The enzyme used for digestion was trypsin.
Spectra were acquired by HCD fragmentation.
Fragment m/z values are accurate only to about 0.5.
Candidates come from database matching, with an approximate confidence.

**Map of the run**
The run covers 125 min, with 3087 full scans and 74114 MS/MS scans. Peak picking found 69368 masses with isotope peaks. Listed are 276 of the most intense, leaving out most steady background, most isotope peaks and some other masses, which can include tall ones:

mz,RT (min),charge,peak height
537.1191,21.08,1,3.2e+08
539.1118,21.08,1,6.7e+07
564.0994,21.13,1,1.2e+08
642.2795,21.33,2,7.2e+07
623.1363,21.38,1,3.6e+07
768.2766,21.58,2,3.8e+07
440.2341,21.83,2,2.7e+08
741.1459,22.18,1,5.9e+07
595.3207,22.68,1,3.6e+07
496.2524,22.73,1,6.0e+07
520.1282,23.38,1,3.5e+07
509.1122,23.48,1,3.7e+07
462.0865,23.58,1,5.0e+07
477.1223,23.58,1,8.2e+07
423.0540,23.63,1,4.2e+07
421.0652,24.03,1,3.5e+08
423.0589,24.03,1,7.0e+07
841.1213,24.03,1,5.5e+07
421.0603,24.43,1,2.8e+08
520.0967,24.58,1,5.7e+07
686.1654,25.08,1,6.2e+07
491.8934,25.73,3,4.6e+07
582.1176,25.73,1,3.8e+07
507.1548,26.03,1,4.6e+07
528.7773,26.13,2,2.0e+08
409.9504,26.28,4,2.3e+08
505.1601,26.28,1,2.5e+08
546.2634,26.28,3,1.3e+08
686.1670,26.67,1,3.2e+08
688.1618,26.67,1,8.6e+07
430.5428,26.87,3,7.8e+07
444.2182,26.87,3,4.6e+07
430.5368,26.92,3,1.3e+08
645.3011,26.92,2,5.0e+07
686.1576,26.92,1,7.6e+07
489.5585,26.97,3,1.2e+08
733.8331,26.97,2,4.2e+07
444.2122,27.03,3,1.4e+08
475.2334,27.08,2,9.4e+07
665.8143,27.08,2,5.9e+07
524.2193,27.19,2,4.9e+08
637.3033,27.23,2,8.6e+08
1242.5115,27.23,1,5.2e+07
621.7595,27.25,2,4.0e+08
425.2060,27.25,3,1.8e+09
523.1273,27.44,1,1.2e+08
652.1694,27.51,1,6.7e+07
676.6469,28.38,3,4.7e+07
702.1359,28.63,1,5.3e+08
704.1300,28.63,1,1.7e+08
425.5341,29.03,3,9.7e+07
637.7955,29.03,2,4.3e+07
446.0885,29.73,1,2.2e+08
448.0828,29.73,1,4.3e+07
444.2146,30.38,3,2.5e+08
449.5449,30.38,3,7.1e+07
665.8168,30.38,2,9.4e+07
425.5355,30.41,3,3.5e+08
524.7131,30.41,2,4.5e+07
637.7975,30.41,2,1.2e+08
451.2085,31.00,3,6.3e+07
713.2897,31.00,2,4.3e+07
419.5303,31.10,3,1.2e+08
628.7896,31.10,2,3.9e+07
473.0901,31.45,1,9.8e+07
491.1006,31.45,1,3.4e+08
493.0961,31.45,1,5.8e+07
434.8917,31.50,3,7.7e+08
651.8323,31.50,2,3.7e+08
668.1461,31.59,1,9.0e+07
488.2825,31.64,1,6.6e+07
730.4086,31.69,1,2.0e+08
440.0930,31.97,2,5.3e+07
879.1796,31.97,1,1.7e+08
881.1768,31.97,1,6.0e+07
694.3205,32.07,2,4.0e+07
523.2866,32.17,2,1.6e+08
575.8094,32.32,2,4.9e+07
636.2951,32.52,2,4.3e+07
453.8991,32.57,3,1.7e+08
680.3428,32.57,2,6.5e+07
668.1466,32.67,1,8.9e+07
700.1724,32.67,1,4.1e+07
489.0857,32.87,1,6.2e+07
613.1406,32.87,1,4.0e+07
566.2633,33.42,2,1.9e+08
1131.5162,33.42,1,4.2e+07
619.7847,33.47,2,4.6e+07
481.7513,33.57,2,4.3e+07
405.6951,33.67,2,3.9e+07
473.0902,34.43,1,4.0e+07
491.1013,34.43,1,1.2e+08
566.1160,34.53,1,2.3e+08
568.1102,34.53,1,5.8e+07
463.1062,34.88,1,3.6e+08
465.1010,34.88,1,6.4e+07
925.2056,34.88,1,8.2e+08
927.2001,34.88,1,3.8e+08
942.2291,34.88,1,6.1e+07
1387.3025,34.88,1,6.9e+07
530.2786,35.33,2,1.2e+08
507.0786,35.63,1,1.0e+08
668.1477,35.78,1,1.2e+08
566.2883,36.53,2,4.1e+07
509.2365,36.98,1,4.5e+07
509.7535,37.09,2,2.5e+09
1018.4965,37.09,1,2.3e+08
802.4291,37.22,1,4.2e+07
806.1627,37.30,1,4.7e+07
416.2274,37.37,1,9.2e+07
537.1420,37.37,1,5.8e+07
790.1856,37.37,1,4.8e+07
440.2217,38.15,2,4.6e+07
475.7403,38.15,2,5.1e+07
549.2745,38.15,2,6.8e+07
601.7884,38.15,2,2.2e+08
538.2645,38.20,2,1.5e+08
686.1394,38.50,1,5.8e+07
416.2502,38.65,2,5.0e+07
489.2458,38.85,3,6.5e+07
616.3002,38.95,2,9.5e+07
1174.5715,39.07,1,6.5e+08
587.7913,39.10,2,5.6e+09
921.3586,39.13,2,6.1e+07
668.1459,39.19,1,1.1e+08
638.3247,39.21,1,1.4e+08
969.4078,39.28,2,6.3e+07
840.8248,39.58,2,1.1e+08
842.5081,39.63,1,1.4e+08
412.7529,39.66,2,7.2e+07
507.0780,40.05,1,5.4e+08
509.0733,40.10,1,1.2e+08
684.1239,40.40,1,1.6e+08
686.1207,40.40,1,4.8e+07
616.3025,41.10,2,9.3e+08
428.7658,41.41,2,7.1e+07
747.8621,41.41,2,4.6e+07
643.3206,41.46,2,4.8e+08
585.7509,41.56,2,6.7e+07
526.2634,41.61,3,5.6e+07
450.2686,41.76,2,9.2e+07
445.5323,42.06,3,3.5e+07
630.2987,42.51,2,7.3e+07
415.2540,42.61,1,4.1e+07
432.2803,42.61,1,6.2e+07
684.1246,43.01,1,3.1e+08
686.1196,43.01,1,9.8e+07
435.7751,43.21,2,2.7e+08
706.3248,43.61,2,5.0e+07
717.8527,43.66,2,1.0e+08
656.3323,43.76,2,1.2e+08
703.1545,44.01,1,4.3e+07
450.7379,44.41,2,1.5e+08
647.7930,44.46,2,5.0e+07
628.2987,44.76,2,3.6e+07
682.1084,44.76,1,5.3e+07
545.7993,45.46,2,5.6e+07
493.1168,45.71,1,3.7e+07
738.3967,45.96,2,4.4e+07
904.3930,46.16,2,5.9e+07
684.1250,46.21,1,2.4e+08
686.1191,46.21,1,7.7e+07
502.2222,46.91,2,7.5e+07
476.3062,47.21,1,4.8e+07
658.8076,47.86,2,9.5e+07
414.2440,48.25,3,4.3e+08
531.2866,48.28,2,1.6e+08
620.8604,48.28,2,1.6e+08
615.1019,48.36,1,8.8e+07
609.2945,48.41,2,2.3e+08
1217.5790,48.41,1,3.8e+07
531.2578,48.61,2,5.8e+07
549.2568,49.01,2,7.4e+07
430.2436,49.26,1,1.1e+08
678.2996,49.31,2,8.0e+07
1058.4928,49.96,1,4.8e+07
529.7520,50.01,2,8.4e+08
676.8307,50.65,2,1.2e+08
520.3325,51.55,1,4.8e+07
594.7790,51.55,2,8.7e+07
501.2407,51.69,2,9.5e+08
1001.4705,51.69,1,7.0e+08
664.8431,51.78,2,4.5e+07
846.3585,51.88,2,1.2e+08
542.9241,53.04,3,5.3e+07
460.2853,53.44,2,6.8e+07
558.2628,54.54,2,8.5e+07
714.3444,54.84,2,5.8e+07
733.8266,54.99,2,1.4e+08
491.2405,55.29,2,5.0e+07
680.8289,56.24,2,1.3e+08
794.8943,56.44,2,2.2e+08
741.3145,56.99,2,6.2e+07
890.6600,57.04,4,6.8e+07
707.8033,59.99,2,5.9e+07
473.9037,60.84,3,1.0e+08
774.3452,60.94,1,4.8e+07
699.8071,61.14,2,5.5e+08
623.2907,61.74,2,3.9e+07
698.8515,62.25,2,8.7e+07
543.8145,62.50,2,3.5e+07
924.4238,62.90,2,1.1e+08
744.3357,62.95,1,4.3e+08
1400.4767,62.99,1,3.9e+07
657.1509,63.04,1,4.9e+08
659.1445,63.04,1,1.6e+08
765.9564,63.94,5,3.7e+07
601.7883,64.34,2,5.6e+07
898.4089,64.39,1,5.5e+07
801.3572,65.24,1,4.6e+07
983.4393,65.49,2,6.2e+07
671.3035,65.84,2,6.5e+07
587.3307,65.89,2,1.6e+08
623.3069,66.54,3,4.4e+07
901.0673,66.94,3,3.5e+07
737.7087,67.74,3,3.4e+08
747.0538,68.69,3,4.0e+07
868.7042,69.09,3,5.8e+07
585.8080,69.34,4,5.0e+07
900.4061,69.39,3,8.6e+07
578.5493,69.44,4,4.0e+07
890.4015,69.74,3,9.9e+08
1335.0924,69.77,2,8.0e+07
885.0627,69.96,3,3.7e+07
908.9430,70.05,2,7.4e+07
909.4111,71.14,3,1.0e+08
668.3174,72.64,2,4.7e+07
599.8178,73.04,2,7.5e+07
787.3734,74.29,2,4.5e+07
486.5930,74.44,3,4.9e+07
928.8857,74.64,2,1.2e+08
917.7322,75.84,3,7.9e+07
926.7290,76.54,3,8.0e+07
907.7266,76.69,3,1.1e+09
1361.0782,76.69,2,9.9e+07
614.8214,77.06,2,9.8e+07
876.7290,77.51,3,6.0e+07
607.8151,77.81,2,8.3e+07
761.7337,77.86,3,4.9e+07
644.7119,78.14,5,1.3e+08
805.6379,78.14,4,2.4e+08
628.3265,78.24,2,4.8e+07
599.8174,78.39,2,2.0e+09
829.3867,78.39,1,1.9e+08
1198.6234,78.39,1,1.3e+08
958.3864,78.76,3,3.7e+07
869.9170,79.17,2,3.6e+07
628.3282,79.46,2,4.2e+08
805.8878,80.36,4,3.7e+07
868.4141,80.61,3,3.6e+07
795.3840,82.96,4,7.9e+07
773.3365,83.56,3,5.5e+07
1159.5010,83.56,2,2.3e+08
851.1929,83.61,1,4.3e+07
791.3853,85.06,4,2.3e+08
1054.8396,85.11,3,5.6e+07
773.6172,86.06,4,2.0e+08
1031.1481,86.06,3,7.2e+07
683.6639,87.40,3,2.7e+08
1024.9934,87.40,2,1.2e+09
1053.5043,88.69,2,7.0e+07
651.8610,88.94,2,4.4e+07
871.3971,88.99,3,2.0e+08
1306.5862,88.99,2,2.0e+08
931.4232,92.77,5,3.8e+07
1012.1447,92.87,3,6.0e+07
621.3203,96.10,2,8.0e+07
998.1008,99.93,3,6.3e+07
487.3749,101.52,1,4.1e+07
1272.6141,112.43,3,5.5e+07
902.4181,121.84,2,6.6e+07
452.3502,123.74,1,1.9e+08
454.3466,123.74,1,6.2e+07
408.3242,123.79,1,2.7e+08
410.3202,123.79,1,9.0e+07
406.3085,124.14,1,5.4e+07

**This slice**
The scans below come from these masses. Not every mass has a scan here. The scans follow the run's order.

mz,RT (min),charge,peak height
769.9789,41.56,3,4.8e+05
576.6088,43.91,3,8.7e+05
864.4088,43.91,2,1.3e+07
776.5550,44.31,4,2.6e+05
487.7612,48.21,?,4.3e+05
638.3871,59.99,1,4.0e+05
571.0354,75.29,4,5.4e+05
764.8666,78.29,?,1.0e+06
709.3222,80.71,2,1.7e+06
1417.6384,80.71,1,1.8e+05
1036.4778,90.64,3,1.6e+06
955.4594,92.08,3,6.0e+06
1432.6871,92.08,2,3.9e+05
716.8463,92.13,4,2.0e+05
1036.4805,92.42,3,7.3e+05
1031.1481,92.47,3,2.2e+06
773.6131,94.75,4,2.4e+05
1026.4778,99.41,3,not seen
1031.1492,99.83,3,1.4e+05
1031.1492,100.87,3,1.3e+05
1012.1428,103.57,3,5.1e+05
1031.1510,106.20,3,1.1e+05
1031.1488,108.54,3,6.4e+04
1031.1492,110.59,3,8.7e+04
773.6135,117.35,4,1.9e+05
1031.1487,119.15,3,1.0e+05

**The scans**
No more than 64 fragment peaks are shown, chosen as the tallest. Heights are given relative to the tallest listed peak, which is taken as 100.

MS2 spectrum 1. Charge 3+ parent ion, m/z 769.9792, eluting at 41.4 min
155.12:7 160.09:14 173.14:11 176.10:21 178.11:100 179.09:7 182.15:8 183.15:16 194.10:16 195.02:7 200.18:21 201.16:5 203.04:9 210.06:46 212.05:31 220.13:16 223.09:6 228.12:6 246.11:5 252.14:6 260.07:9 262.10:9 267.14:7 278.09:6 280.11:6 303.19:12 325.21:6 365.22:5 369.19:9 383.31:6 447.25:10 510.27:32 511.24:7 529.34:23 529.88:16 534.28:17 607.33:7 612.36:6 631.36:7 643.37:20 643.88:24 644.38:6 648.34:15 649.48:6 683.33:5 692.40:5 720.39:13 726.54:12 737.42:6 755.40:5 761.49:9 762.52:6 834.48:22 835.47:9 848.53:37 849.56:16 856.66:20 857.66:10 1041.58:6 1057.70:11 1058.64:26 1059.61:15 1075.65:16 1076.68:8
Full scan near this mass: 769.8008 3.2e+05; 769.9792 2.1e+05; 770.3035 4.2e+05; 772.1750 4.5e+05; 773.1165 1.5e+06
Sequence: HEENPINPGVDQC(+57.02)C(+57.02)TSSYSN - 0.90
Annotation: 203.04 is y2-NH3 | 220.13 is y2 | 267.14 is b2 | 365.22 is y3-H2O | 383.31 is y3 | 510.27 is b4 | 511.24 is b4 M+1 | 607.33 is b5 | 692.40 is a6 | 720.39 is b6 | 834.48 is b7 | 835.47 is b7 M+1

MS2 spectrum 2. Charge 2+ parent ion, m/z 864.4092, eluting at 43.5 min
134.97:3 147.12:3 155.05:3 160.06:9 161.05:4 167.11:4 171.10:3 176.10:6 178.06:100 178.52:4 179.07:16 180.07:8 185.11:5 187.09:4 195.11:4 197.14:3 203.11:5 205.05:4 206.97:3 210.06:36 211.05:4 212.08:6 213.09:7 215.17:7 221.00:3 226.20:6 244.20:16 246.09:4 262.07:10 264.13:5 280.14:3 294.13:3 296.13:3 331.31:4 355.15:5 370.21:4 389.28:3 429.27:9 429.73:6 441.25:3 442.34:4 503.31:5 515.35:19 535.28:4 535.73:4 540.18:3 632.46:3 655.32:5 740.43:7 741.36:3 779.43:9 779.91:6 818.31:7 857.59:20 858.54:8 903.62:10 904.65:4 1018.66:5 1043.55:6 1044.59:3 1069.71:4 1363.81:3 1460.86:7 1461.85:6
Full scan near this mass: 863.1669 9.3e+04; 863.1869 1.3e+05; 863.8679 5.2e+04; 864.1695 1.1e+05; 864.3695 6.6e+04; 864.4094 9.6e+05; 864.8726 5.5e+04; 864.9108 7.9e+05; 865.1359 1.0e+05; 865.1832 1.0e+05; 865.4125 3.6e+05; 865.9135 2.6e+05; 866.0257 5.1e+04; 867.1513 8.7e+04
Sequence: LGPPSEEDYPQPSSPK - 0.90
Annotation: 147.12 is y1 | 171.10 is b2 | 226.20 is y2-H2O | 244.20 is y2 | 331.31 is y3 | 515.35 is y5 | 740.43 is y7 | 741.36 is y7 M+1 | 779.43 is y14++ | 903.62 is y8 | 904.65 is y8 M+1 | 1018.66 is y9 | 1460.86 is y13 | 1461.85 is y13 M+1

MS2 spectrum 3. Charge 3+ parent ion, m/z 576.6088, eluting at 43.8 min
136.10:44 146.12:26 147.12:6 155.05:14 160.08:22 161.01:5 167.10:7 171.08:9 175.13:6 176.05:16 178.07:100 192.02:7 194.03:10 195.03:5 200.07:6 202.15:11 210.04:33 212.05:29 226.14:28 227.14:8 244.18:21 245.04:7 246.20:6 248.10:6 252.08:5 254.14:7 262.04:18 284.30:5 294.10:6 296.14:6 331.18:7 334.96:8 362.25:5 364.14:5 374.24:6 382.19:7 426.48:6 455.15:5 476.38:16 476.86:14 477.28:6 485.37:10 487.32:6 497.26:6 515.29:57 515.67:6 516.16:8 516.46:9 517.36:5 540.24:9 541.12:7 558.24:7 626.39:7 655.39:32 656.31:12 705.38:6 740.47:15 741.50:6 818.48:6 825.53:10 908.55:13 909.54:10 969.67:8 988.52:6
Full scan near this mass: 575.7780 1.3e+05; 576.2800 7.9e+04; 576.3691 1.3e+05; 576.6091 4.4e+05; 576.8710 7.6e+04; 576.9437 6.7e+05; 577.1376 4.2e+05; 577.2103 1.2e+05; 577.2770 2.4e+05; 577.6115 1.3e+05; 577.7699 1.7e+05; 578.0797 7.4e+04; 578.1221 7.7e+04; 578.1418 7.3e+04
The same neutral mass as scan 2, in a different charge state and at about the same time. Shared peaks include scan 2's b2, y2, y3, y5 and y7.
Sequence: LGPPSEEDYPQPSSPK - 0.99
Annotation: 136.10 is imm(Y) | 171.08 is b2 | 210.04 is y4++ | 226.14 is y2-H2O | 244.18 is y2 | 331.18 is y3 | 497.26 is y5-H2O | 515.29 is y5 | 626.39 is y6-NH3 | 740.47 is y7 | 741.50 is y7 M+1 | 988.52 is b9

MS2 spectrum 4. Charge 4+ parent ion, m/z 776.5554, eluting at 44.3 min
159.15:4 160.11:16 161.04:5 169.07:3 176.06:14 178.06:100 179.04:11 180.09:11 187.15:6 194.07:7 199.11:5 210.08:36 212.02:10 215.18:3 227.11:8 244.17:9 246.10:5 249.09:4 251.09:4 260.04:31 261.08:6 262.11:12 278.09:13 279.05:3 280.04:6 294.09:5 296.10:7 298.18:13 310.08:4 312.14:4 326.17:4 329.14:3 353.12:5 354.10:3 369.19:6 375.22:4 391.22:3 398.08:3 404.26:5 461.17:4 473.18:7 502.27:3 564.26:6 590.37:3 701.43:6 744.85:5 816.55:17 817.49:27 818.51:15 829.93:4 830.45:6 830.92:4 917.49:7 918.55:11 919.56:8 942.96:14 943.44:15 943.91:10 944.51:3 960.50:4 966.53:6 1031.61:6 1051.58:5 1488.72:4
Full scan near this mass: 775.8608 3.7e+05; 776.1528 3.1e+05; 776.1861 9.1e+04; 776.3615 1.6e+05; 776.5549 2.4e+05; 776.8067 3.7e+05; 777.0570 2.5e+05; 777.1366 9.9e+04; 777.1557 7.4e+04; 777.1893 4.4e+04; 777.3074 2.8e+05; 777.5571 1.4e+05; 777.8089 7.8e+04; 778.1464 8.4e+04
Sequence: LTSGEWGC(+57.02)C(+57.02)PAPEAVC(+57.02)C(+57.02)SDHQHC(+57.02)C(+57.02)PK - 0.90
Annotation: 159.15 is imm(W) | 187.15 is a2 | 215.18 is b2 | 227.11 is y2-NH3 | 244.17 is y2 | 404.26 is y3 | 564.26 is y4 | 701.43 is y5 | 744.85 is y11++ | 829.93 is y13++ | 942.96 is y15++ | 966.53 is y7 | 1051.58 is b9

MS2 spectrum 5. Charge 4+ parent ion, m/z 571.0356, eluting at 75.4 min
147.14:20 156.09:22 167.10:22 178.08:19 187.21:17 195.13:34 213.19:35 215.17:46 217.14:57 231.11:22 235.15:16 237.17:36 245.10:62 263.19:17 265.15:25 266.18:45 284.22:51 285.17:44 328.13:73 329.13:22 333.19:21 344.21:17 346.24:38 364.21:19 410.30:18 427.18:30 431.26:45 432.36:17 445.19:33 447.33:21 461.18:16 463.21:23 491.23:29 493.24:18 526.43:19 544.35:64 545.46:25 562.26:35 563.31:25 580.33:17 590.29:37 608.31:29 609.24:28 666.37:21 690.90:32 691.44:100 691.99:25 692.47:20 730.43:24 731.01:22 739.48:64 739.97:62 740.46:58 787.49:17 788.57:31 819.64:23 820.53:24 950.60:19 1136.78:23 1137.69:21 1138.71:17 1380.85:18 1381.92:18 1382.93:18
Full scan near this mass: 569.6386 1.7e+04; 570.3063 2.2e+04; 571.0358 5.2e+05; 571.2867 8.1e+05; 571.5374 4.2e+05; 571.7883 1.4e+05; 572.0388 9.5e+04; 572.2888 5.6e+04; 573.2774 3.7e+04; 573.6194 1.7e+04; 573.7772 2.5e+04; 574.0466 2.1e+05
Sequence: VDETYVPPPFSDDKFIFHK - 0.99
Annotation: 147.14 is y1 | 187.21 is a2 | 215.17 is b2 | 266.18 is y2-H2O | 284.22 is y2 | 344.21 is b3 | 346.24 is y5++ | 410.30 is y6++ | 427.18 is b4-H2O | 431.26 is y3 | 432.36 is y3 M+1 | 445.19 is b4 | 461.18 is y11+++ | 544.35 is y4 | 545.46 is y4 M+1 | 580.33 is a5 | 590.29 is b5-H2O | 608.31 is b5 | 690.90 is y11++ | 691.44 is y5 | 730.43 is y12-H2O++ | 739.48 is y12++ | 819.64 is y6 | 1380.85 is y11 | 1381.92 is y11 M+1

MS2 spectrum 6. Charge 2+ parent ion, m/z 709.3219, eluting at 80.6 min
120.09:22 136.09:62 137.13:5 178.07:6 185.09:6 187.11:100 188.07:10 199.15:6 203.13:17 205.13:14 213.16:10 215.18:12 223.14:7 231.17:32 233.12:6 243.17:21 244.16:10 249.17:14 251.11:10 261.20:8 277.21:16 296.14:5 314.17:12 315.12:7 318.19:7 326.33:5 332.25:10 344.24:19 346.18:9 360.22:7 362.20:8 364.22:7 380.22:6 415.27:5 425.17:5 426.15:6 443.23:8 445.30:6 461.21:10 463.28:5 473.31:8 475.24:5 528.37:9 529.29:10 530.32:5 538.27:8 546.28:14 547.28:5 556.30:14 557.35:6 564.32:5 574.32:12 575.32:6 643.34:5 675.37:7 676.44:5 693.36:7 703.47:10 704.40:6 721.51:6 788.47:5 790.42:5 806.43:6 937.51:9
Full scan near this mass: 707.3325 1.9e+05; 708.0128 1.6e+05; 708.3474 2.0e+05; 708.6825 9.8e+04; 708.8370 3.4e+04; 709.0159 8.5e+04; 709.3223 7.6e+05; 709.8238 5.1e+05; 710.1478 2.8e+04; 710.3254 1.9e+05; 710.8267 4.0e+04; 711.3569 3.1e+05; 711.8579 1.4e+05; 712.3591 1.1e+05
Sequence: TETELFESYIEG - 0.99
Annotation: 120.09 is imm(F) | 136.09 is imm(Y) | 187.11 is y2-H2O | 203.13 is a2 | 205.13 is y2 | 213.16 is b2-H2O | 231.17 is b2 | 314.17 is b3-H2O | 318.19 is y3 | 332.25 is b3 | 443.23 is b4-H2O | 461.21 is b4 | 463.28 is y4-H2O | 546.28 is a5 | 556.30 is b5-H2O | 557.35 is b5-H2O M+1 | 574.32 is b5 | 575.32 is b5 M+1 | 693.36 is a6 | 703.47 is b6-H2O | 704.40 is b6-H2O M+1 | 721.51 is b6 | 937.51 is b8

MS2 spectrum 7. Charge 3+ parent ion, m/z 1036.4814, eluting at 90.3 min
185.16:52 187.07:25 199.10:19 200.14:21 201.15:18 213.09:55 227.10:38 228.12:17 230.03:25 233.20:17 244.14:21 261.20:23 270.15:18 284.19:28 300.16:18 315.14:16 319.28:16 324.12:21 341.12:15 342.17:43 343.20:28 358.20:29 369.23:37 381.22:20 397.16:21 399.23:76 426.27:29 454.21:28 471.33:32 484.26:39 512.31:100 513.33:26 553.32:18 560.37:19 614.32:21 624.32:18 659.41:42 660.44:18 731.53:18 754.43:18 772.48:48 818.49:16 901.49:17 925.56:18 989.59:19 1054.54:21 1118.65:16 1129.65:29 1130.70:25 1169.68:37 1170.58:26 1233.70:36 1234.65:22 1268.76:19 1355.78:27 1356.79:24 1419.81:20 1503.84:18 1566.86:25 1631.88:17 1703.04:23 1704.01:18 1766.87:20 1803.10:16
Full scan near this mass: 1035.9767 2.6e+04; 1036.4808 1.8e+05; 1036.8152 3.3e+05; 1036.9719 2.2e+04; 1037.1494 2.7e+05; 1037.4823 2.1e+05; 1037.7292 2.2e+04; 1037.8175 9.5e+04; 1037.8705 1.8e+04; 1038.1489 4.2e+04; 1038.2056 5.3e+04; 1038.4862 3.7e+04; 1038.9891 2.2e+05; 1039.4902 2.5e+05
Sequence: DPEGLFLQDNIVAEFSVDENGH(+57.02)M(+15.99)SATAK - 0.70 / something unlisted - 0.30
Annotation: 185.16 is a2 | 200.14 is y2-H2O or b4++ | 213.09 is b2 | 319.28 is y3 | 324.12 is b3-H2O | 342.17 is b3 | 381.22 is b4-H2O | 399.23 is b4 | 512.31 is b5 | 513.33 is b5 M+1 | 624.32 is y6 | 659.41 is b6 | 660.44 is b6 M+1 | 754.43 is b7-H2O | 772.48 is b7 | 818.49 is y7 | 989.59 is y9 | 1118.65 is y10 | 1129.65 is b10 | 1130.70 is b10 M+1 | 1233.70 is y11 | 1234.65 is y11 M+1 | 1419.81 is y13 | 1566.86 is y14 | 1766.87 is y16

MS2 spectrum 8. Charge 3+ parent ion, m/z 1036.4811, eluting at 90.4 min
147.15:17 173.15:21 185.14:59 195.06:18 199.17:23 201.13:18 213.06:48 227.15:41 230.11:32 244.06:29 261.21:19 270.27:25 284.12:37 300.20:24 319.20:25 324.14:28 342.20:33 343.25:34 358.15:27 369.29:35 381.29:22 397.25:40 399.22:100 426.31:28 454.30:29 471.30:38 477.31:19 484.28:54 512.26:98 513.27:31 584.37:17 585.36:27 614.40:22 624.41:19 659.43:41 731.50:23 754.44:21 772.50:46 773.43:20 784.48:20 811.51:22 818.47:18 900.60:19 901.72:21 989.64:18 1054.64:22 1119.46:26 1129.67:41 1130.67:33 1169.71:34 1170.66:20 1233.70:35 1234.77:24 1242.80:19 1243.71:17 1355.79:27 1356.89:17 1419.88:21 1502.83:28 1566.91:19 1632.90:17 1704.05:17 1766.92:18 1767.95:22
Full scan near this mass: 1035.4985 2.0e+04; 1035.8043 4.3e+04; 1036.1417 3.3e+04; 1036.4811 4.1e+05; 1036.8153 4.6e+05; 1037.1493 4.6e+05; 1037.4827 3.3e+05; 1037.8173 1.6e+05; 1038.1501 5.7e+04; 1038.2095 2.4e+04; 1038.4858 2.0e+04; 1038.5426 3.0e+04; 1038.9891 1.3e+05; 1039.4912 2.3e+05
Sequence: DPEGLFLQDNIVAEFSVDENGH(+57.02)M(+15.99)SATAK - 0.65 / DPEGLFLQDNIVAEFSVDE(+57.02)NGHM(+15.99)SATAK - 0.05 / something unlisted - 0.30
Positional isomers that this scan does not fully resolve.
Annotation, assuming the first: 147.15 is y1 | 185.14 is a2 | 195.06 is b2-H2O | 201.13 is y2-NH3 | 213.06 is b2 | 319.20 is y3 | 324.14 is b3-H2O | 342.20 is b3 | 381.29 is b4-H2O | 399.22 is b4 | 477.31 is y5 | 512.26 is b5 | 513.27 is b5 M+1 | 624.41 is y6 | 659.43 is b6 | 754.44 is b7-H2O | 772.50 is b7 | 773.43 is b7 M+1 | 818.47 is y7 | 900.60 is b8 | 989.64 is y9 | 1129.67 is b10 | 1130.67 is b10 M+1 | 1233.70 is y11 | 1234.77 is y11 M+1 | 1242.80 is b22++ or b11 | 1419.88 is y13 | 1566.91 is y14 | 1766.92 is y16 | 1767.95 is y16 M+1

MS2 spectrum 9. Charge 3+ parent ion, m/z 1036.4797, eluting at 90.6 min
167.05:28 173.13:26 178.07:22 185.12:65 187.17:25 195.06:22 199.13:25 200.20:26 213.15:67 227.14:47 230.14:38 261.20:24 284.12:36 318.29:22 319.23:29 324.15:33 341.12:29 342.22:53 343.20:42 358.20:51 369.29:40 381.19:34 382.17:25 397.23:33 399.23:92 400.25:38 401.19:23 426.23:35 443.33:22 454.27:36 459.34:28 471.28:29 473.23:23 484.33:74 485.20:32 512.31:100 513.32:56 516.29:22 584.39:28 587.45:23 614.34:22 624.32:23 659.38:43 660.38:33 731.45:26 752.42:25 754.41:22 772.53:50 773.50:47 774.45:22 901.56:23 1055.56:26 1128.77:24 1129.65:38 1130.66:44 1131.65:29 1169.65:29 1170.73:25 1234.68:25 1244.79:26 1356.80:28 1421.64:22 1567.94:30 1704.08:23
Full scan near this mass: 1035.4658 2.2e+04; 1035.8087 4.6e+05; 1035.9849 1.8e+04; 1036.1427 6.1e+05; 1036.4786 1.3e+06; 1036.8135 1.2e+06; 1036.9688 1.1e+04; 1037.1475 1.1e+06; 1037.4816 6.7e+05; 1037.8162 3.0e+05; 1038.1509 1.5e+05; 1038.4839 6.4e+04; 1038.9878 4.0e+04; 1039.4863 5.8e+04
Sequence: DPEGLFLQDNIVAEFSVDENGH(+57.02)M(+15.99)SATAK - 0.30 / something unlisted - 0.70
Annotation: 185.12 is a2 | 195.06 is b2-H2O | 200.20 is y2-H2O or b4++ | 213.15 is b2 | 319.23 is y3 | 324.15 is b3-H2O | 342.22 is b3 | 381.19 is b4-H2O | 399.23 is b4 | 459.34 is y5-H2O | 484.33 is a5 | 512.31 is b5 | 624.32 is y6 | 659.38 is b6 | 754.41 is b7-H2O | 772.53 is b7 | 1129.65 is b10

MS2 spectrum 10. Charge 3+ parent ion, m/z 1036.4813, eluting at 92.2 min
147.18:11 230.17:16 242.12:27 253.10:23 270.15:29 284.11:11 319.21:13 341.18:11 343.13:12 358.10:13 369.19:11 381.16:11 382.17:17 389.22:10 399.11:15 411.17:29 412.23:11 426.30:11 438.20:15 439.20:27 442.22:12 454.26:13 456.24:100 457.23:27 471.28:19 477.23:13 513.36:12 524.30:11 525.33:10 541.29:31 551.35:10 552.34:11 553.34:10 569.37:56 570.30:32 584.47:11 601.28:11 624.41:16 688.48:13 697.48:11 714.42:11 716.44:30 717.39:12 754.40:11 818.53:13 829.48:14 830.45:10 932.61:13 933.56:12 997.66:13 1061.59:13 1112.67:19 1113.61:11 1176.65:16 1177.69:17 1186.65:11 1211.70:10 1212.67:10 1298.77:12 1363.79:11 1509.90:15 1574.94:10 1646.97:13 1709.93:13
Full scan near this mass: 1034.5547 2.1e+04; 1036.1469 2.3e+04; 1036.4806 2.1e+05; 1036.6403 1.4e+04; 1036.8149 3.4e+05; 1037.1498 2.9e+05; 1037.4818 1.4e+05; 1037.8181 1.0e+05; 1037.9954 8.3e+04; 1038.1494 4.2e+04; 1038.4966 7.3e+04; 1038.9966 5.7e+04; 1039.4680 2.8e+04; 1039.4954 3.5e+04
Sequence: (+57.02)-DPEGLFLQDNIVAEFSVDENGHM(+15.99)SATAK - 0.70 / something unlisted - 0.30
Annotation: 147.18 is y1 | 242.12 is a2 | 270.15 is b2 | 319.21 is y3 | 381.16 is b3-H2O or y7++ | 399.11 is b3 | 438.20 is b4-H2O | 456.24 is b4 | 457.23 is b4 M+1 | 477.23 is y5 | 541.29 is y15-H2O+++ or a5 | 551.35 is b5-H2O | 569.37 is b5 | 624.41 is y6 | 716.44 is b6 | 717.39 is b6 M+1 | 818.53 is y8 | 829.48 is b7 | 932.61 is y9 | 1061.59 is y10 | 1176.65 is y11 | 1186.65 is b10 | 1509.90 is y14 | 1709.93 is y16

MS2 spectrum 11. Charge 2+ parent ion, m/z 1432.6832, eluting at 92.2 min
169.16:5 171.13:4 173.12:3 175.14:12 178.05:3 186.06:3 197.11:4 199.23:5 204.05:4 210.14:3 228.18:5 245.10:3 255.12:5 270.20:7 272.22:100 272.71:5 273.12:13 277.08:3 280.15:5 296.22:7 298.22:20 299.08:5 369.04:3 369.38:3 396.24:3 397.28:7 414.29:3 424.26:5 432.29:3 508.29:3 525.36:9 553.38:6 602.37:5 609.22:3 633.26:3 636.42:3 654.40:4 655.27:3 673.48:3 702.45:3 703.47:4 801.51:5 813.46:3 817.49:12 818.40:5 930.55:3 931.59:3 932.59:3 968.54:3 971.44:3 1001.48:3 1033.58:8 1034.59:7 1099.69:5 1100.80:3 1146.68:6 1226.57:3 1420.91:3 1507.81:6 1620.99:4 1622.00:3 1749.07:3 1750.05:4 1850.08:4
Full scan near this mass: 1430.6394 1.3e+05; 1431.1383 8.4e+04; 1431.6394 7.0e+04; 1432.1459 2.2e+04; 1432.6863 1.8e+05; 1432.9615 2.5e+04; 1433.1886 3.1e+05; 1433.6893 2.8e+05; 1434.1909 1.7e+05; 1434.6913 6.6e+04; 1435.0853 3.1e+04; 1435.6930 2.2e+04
Sequence: TPVVQEFESVELSC(+57.02)IITDSQTNDPR - 0.99
Annotation: 171.13 is a2 | 175.14 is y1 | 199.23 is b2 | 255.12 is y2-NH3 | 270.20 is a3 | 272.22 is y2 | 280.15 is b3-H2O | 298.22 is b3 | 397.28 is b4 | 508.29 is b5-NH3 | 525.36 is b5 | 602.37 is y5 | 636.42 is b6-H2O | 654.40 is b6 | 801.51 is b7 | 817.49 is y7 | 818.40 is y7 M+1 | 930.55 is b8 | 1033.58 is y9 | 1099.69 is b10-NH3 | 1100.80 is b10-NH3 M+1 | 1146.68 is y10

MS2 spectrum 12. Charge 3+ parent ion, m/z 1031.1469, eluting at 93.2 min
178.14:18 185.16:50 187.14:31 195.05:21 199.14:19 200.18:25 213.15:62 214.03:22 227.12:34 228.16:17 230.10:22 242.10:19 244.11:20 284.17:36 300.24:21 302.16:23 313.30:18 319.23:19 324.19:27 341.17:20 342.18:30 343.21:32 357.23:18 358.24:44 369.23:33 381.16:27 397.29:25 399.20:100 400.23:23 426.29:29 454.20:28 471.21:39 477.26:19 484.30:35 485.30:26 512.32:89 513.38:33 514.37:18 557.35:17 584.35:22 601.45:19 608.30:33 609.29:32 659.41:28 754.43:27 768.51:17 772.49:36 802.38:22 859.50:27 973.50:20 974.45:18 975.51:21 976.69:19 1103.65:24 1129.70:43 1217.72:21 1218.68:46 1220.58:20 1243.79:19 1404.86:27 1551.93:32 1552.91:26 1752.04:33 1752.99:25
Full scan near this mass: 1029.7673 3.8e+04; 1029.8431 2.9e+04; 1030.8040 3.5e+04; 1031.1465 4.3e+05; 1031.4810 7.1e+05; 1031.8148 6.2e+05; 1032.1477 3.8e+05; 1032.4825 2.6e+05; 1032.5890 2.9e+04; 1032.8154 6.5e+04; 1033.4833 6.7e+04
Sequence: DPEGLFLQDNIVAEFSVDENGH(+57.02)MSATAK - 0.85 / something unlisted - 0.15
Annotation: 185.16 is a2 | 195.05 is b2-H2O | 200.18 is y2-H2O or b4++ | 213.15 is b2 | 302.16 is y3-NH3 | 319.23 is y3 | 324.19 is b3-H2O | 342.18 is b3 | 381.16 is b4-H2O | 399.20 is b4 | 400.23 is b4 M+1 | 477.26 is y5 | 484.30 is a5 | 512.32 is b5 | 513.38 is b5 M+1 | 584.35 is y16+++ | 608.30 is y6 | 659.41 is b6 | 754.43 is b7-H2O | 772.49 is b7 | 802.38 is y7 | 859.50 is y8 | 973.50 is y9 | 1129.70 is b10

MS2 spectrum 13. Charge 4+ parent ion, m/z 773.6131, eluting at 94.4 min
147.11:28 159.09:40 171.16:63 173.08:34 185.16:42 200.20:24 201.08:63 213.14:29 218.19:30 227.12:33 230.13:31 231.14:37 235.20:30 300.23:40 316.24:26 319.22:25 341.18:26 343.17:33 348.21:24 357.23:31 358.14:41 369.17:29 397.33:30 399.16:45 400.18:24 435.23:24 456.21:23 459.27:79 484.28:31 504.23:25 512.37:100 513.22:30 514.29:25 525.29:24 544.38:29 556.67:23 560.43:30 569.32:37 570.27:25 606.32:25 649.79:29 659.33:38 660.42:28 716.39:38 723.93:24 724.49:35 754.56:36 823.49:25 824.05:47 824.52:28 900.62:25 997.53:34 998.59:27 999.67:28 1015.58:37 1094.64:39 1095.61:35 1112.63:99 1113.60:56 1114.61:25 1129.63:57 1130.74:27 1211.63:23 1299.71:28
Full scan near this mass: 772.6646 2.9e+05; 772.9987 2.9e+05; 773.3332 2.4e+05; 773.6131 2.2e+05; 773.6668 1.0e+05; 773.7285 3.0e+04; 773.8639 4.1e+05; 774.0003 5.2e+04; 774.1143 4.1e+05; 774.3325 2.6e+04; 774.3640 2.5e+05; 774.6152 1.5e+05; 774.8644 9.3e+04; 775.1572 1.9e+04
Sequence: unknown

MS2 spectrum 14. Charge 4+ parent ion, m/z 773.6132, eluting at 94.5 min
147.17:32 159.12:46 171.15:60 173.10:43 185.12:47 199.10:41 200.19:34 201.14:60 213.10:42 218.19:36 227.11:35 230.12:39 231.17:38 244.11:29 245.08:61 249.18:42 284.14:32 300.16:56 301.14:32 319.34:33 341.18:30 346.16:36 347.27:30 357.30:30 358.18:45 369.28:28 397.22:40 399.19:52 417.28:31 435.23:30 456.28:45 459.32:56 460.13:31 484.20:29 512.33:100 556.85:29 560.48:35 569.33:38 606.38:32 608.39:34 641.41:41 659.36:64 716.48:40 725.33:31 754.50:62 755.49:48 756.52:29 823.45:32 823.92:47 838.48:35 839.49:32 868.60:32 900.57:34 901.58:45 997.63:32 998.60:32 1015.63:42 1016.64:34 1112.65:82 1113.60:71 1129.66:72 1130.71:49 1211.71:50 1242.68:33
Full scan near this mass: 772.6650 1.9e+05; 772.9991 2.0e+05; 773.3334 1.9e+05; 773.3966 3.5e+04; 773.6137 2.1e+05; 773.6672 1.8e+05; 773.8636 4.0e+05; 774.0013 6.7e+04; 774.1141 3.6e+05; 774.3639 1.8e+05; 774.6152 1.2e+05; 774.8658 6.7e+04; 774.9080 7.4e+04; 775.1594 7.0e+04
Sequence: none found

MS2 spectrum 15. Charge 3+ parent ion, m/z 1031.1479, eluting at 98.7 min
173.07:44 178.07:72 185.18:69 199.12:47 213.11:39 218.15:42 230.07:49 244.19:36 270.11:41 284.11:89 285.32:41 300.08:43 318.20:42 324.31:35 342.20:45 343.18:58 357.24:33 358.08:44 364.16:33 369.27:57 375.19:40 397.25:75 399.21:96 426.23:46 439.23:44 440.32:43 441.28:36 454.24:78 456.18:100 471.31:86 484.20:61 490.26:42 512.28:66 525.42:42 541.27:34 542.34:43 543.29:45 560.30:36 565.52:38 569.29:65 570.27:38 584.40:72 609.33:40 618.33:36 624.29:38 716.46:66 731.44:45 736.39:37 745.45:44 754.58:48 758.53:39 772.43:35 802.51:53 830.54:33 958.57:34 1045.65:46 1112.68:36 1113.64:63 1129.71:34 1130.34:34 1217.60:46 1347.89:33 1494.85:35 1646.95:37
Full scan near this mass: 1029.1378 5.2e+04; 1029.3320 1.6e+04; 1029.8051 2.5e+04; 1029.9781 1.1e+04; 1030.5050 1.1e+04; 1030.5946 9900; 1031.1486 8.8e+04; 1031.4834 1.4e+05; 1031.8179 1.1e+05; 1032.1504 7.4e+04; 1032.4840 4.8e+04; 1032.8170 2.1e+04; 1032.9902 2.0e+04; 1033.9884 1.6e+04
Sequence: (+57.02)-DPEGLFLQDNIVAEFSVDENGHMSATAK - 0.25 / DPEGLFLQDNIVAEFSVD(+57.02)ENGHMSATAK - 0.05 / something unlisted - 0.70
Positional isomers that this scan does not fully resolve.
Annotation, assuming the first: 173.07 is b1 | 218.15 is y2 | 270.11 is b2 | 399.21 is b3 | 456.18 is b4 | 565.52 is y16+++ | 569.29 is b5 | 716.46 is b6 | 745.45 is y7 | 802.51 is y8 | 1045.65 is y10

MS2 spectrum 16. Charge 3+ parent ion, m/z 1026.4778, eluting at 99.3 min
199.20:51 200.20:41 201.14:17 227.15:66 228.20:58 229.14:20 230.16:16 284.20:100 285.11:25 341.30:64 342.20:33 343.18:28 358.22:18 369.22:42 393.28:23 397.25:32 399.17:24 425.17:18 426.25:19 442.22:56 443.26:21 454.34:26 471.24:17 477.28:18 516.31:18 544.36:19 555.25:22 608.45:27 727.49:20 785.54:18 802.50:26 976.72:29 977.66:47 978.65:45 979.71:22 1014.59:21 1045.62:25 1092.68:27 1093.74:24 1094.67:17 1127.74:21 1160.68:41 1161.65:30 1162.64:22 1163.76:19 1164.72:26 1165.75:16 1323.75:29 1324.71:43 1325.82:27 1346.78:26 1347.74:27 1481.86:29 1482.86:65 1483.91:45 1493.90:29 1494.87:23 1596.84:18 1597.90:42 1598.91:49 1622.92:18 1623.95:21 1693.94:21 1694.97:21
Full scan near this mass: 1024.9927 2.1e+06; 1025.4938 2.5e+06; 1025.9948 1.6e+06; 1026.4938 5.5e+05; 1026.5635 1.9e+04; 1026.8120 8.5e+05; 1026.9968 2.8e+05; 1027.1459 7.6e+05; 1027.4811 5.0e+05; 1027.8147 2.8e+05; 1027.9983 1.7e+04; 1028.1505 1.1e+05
Sequence: none found

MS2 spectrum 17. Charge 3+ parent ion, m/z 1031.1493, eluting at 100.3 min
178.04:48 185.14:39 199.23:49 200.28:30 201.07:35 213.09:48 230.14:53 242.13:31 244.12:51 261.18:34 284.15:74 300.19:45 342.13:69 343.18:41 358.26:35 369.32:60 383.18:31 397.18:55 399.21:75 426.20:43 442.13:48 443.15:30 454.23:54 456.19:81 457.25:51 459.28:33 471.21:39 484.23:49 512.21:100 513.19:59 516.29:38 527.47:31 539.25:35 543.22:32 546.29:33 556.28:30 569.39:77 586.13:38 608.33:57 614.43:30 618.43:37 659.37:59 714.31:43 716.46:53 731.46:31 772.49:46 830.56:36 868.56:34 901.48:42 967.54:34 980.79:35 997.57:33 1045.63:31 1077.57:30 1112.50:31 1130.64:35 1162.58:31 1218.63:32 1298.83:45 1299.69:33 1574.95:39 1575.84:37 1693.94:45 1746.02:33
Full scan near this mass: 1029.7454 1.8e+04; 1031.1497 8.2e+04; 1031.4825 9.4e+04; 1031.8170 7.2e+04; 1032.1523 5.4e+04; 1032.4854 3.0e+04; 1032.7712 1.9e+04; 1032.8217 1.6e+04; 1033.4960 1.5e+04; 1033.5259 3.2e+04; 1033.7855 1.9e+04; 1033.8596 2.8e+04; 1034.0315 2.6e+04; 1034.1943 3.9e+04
Sequence: (+57.02)-DPEGLFLQDNIVAEFSVDENGHMSATAK - 0.15 / DPEGLFLQDNIVAEFSVDENGH(+57.02)MSATAK - 0.05 / DPEGLFLQD(+57.02)NIVAEFSVDENGHMSATAK - 0.05 / something unlisted - 0.75
Positional isomers that this scan does not fully resolve.
Annotation, assuming the first: 242.13 is a2 | 399.21 is b3 | 456.19 is b4 | 569.39 is b5 | 608.33 is y6 | 716.46 is b6 | 1045.63 is y10 | 1693.94 is y16 | 1746.02 is b15

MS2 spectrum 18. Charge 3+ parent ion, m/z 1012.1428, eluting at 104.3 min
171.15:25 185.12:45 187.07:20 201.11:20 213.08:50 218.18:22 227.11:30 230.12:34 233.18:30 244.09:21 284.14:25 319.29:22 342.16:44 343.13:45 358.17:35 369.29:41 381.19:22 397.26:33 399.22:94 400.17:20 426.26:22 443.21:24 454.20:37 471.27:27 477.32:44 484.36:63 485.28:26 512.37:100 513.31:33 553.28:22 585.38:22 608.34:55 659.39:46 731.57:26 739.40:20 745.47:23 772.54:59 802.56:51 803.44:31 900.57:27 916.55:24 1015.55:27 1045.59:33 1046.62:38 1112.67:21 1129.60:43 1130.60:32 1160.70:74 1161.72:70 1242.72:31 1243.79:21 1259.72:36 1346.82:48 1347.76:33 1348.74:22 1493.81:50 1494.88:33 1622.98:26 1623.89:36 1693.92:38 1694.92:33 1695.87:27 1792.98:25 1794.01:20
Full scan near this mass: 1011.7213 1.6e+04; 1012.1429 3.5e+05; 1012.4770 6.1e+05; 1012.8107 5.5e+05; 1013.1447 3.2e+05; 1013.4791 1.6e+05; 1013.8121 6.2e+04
Relative to scan 12, this peptide measures about 57.01 Da lighter. Shared peaks include scan 12's b4, b5, b6, b7, b10, y3, y5 and y6. Shifted by that mass: scan 12's y7 to 745.47, y8 to 802.56, y9 to 916.55.
Sequence: DPEGLFLQDNIVAEFSVDENGHMSATAK - 0.99
Annotation: 185.12 is a2 | 213.08 is b2 | 218.18 is y2 | 319.29 is y3 | 342.16 is b3 | 381.19 is b4-H2O | 399.22 is b4 | 400.17 is b4 M+1 | 477.32 is y5 | 512.37 is b5 | 513.31 is b5 M+1 | 608.34 is y6 | 659.39 is b6 | 745.47 is y7 | 772.54 is b7 | 802.56 is y8 | 803.44 is y8 M+1 | 900.57 is b8 | 916.55 is y9 | 1015.55 is b9 | 1045.59 is y10 | 1112.67 is b10-NH3 | 1129.60 is b10 | 1130.60 is b10 M+1 | 1160.70 is y11 | 1242.72 is b11 | 1243.79 is b11 M+1 | 1259.72 is y12 | 1346.82 is y13 | 1347.76 is y13 M+1 | 1493.81 is y14 | 1494.88 is y14 M+1 | 1622.98 is y15 | 1693.92 is y16 | 1694.92 is y16 M+1 | 1792.98 is y17 | 1794.01 is y17 M+1

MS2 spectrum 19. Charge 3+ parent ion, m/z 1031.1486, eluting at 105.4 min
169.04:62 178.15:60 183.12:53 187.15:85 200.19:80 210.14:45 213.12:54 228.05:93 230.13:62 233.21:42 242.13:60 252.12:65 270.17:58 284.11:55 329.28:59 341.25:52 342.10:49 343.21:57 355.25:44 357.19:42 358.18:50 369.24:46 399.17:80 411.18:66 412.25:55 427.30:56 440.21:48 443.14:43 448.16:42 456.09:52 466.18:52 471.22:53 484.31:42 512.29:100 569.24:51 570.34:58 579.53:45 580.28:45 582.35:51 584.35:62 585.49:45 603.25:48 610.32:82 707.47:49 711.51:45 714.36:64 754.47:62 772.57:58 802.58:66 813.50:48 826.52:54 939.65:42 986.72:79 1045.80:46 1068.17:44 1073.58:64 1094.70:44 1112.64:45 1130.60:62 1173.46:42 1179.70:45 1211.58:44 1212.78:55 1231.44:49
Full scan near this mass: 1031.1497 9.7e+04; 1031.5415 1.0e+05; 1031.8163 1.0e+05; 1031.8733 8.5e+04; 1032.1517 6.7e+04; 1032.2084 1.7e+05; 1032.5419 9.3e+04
Sequence: (+57.02)-DPEGLFLQDNIVAEFSVDENGHMSATAK - 0.35 / something unlisted - 0.65
Annotation: 242.13 is a2 | 270.17 is b2 | 399.17 is b3 | 456.09 is b4 | 569.24 is b5 | 802.58 is y8 | 1068.17 is y20++

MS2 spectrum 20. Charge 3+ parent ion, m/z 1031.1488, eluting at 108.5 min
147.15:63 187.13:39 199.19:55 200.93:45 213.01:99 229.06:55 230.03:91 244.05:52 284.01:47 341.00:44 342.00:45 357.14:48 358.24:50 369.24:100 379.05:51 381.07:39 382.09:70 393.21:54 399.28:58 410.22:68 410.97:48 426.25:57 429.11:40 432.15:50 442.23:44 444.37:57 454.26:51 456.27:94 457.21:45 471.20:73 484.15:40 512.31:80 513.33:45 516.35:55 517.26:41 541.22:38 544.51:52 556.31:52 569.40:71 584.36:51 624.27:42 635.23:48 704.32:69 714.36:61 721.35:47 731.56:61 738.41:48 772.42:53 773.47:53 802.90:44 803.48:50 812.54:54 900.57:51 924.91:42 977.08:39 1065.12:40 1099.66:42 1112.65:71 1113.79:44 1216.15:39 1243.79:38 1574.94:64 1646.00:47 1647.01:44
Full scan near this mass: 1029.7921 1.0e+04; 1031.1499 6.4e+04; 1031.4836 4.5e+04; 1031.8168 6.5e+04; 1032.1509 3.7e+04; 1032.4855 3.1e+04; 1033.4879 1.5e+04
Sequence: unassigned

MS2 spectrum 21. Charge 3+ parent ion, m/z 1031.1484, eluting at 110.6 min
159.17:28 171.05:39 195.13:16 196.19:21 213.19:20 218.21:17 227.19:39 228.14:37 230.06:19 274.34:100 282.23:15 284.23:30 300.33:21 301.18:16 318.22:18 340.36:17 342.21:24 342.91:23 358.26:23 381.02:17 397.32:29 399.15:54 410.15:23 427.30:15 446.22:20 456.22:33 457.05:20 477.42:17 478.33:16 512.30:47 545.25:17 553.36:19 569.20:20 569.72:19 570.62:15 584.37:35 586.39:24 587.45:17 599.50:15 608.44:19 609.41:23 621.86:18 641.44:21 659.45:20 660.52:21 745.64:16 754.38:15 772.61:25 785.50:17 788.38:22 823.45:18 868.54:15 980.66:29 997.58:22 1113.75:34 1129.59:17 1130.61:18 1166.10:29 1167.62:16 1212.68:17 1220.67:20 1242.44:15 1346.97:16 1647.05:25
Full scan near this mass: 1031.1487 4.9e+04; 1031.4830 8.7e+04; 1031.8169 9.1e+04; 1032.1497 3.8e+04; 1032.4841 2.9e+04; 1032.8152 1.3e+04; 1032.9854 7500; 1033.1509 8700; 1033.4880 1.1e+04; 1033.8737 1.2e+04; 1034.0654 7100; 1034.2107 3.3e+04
Sequence: none found

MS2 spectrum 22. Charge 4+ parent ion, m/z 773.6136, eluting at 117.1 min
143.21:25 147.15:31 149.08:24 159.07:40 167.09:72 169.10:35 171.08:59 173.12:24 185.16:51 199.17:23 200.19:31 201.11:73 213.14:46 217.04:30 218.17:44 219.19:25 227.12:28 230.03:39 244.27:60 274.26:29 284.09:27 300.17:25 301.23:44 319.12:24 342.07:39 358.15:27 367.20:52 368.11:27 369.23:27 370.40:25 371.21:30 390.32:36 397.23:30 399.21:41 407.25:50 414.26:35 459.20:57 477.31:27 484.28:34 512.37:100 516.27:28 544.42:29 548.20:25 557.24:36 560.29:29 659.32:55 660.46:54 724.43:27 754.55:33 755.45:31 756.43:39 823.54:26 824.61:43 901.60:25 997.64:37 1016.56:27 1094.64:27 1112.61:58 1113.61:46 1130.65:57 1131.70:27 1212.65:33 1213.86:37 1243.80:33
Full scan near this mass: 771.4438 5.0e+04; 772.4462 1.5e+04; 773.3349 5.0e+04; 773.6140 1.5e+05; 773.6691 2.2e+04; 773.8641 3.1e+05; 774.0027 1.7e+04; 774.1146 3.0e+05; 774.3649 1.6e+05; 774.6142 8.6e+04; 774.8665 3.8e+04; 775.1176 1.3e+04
Sequence: not identified

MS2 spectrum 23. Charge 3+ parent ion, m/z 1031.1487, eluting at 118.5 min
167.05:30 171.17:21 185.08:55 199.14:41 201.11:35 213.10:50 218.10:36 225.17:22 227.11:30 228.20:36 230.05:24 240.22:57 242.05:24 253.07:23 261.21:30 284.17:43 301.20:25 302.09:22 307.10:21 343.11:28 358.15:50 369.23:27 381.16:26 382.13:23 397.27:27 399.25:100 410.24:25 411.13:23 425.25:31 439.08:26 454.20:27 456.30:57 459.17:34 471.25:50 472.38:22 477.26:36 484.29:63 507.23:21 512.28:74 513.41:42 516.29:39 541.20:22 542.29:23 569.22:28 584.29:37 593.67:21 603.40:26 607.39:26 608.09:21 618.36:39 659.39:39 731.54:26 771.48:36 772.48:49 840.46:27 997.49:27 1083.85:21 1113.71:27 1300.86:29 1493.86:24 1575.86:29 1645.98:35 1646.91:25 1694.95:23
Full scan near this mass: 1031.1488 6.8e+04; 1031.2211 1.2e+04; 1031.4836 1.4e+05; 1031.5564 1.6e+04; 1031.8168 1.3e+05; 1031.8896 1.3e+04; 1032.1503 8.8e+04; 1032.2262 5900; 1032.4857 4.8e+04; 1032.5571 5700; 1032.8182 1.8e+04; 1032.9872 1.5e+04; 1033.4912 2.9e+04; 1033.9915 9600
Sequence: DPEGLFLQDNIVAEFSVDENGH(+57.02)MSATAK - 0.20 / DPEGLFLQDNIVAE(+57.02)FSVDENGHMSATAK - 0.05 / something unlisted - 0.75
Positional isomers that this scan does not fully resolve.
Annotation, assuming the first: 185.08 is a2 | 213.10 is b2 | 218.10 is y2 | 301.20 is y3-H2O | 381.16 is b4-H2O | 399.25 is b4 | 477.26 is y5 | 484.29 is a5 | 512.28 is b5 | 584.29 is y16+++ | 659.39 is b6 | 731.54 is y20+++ | 771.48 is b14++ | 772.48 is b7 | 840.46 is y15++ | 997.49 is b9-H2O

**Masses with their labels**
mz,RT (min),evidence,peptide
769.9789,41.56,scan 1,HEENPINPGVDQC(+57.02)C(+57.02)TSSYSN
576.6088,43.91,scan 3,LGPPSEEDYPQPSSPK
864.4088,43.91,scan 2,LGPPSEEDYPQPSSPK
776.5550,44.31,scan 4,LTSGEWGC(+57.02)C(+57.02)PAPEAVC(+57.02)C(+57.02)SDHQHC(+57.02)C(+57.02)PK
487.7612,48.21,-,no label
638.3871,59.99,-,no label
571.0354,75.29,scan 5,VDETYVPPPFSDDKFIFHK
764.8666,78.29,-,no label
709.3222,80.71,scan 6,TETELFESYIEG
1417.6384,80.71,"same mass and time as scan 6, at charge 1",TETELFESYIEG
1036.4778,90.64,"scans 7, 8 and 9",DPEGLFLQDNIVAEFSVDENGH(+57.02)M(+15.99)SATAK (uncertain)
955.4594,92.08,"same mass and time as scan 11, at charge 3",TPVVQEFESVELSC(+57.02)IITDSQTNDPR
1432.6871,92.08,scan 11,TPVVQEFESVELSC(+57.02)IITDSQTNDPR
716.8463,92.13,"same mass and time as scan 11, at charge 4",TPVVQEFESVELSC(+57.02)IITDSQTNDPR
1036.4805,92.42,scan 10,(+57.02)-DPEGLFLQDNIVAEFSVDENGHM(+15.99)SATAK (uncertain)
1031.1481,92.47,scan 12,DPEGLFLQDNIVAEFSVDENGH(+57.02)MSATAK
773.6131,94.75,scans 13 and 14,no label
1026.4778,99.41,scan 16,no label
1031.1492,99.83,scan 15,(+57.02)-DPEGLFLQDNIVAEFSVDENGHMSATAK (only a guess)
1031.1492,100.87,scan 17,(+57.02)-DPEGLFLQDNIVAEFSVDENGHMSATAK (only a guess)
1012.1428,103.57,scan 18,DPEGLFLQDNIVAEFSVDENGHMSATAK
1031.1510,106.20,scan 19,(+57.02)-DPEGLFLQDNIVAEFSVDENGHMSATAK (only a guess)
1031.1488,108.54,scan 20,no label
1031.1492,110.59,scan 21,no label
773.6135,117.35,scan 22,no label
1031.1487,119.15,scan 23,DPEGLFLQDNIVAEFSVDENGH(+57.02)MSATAK (only a guess)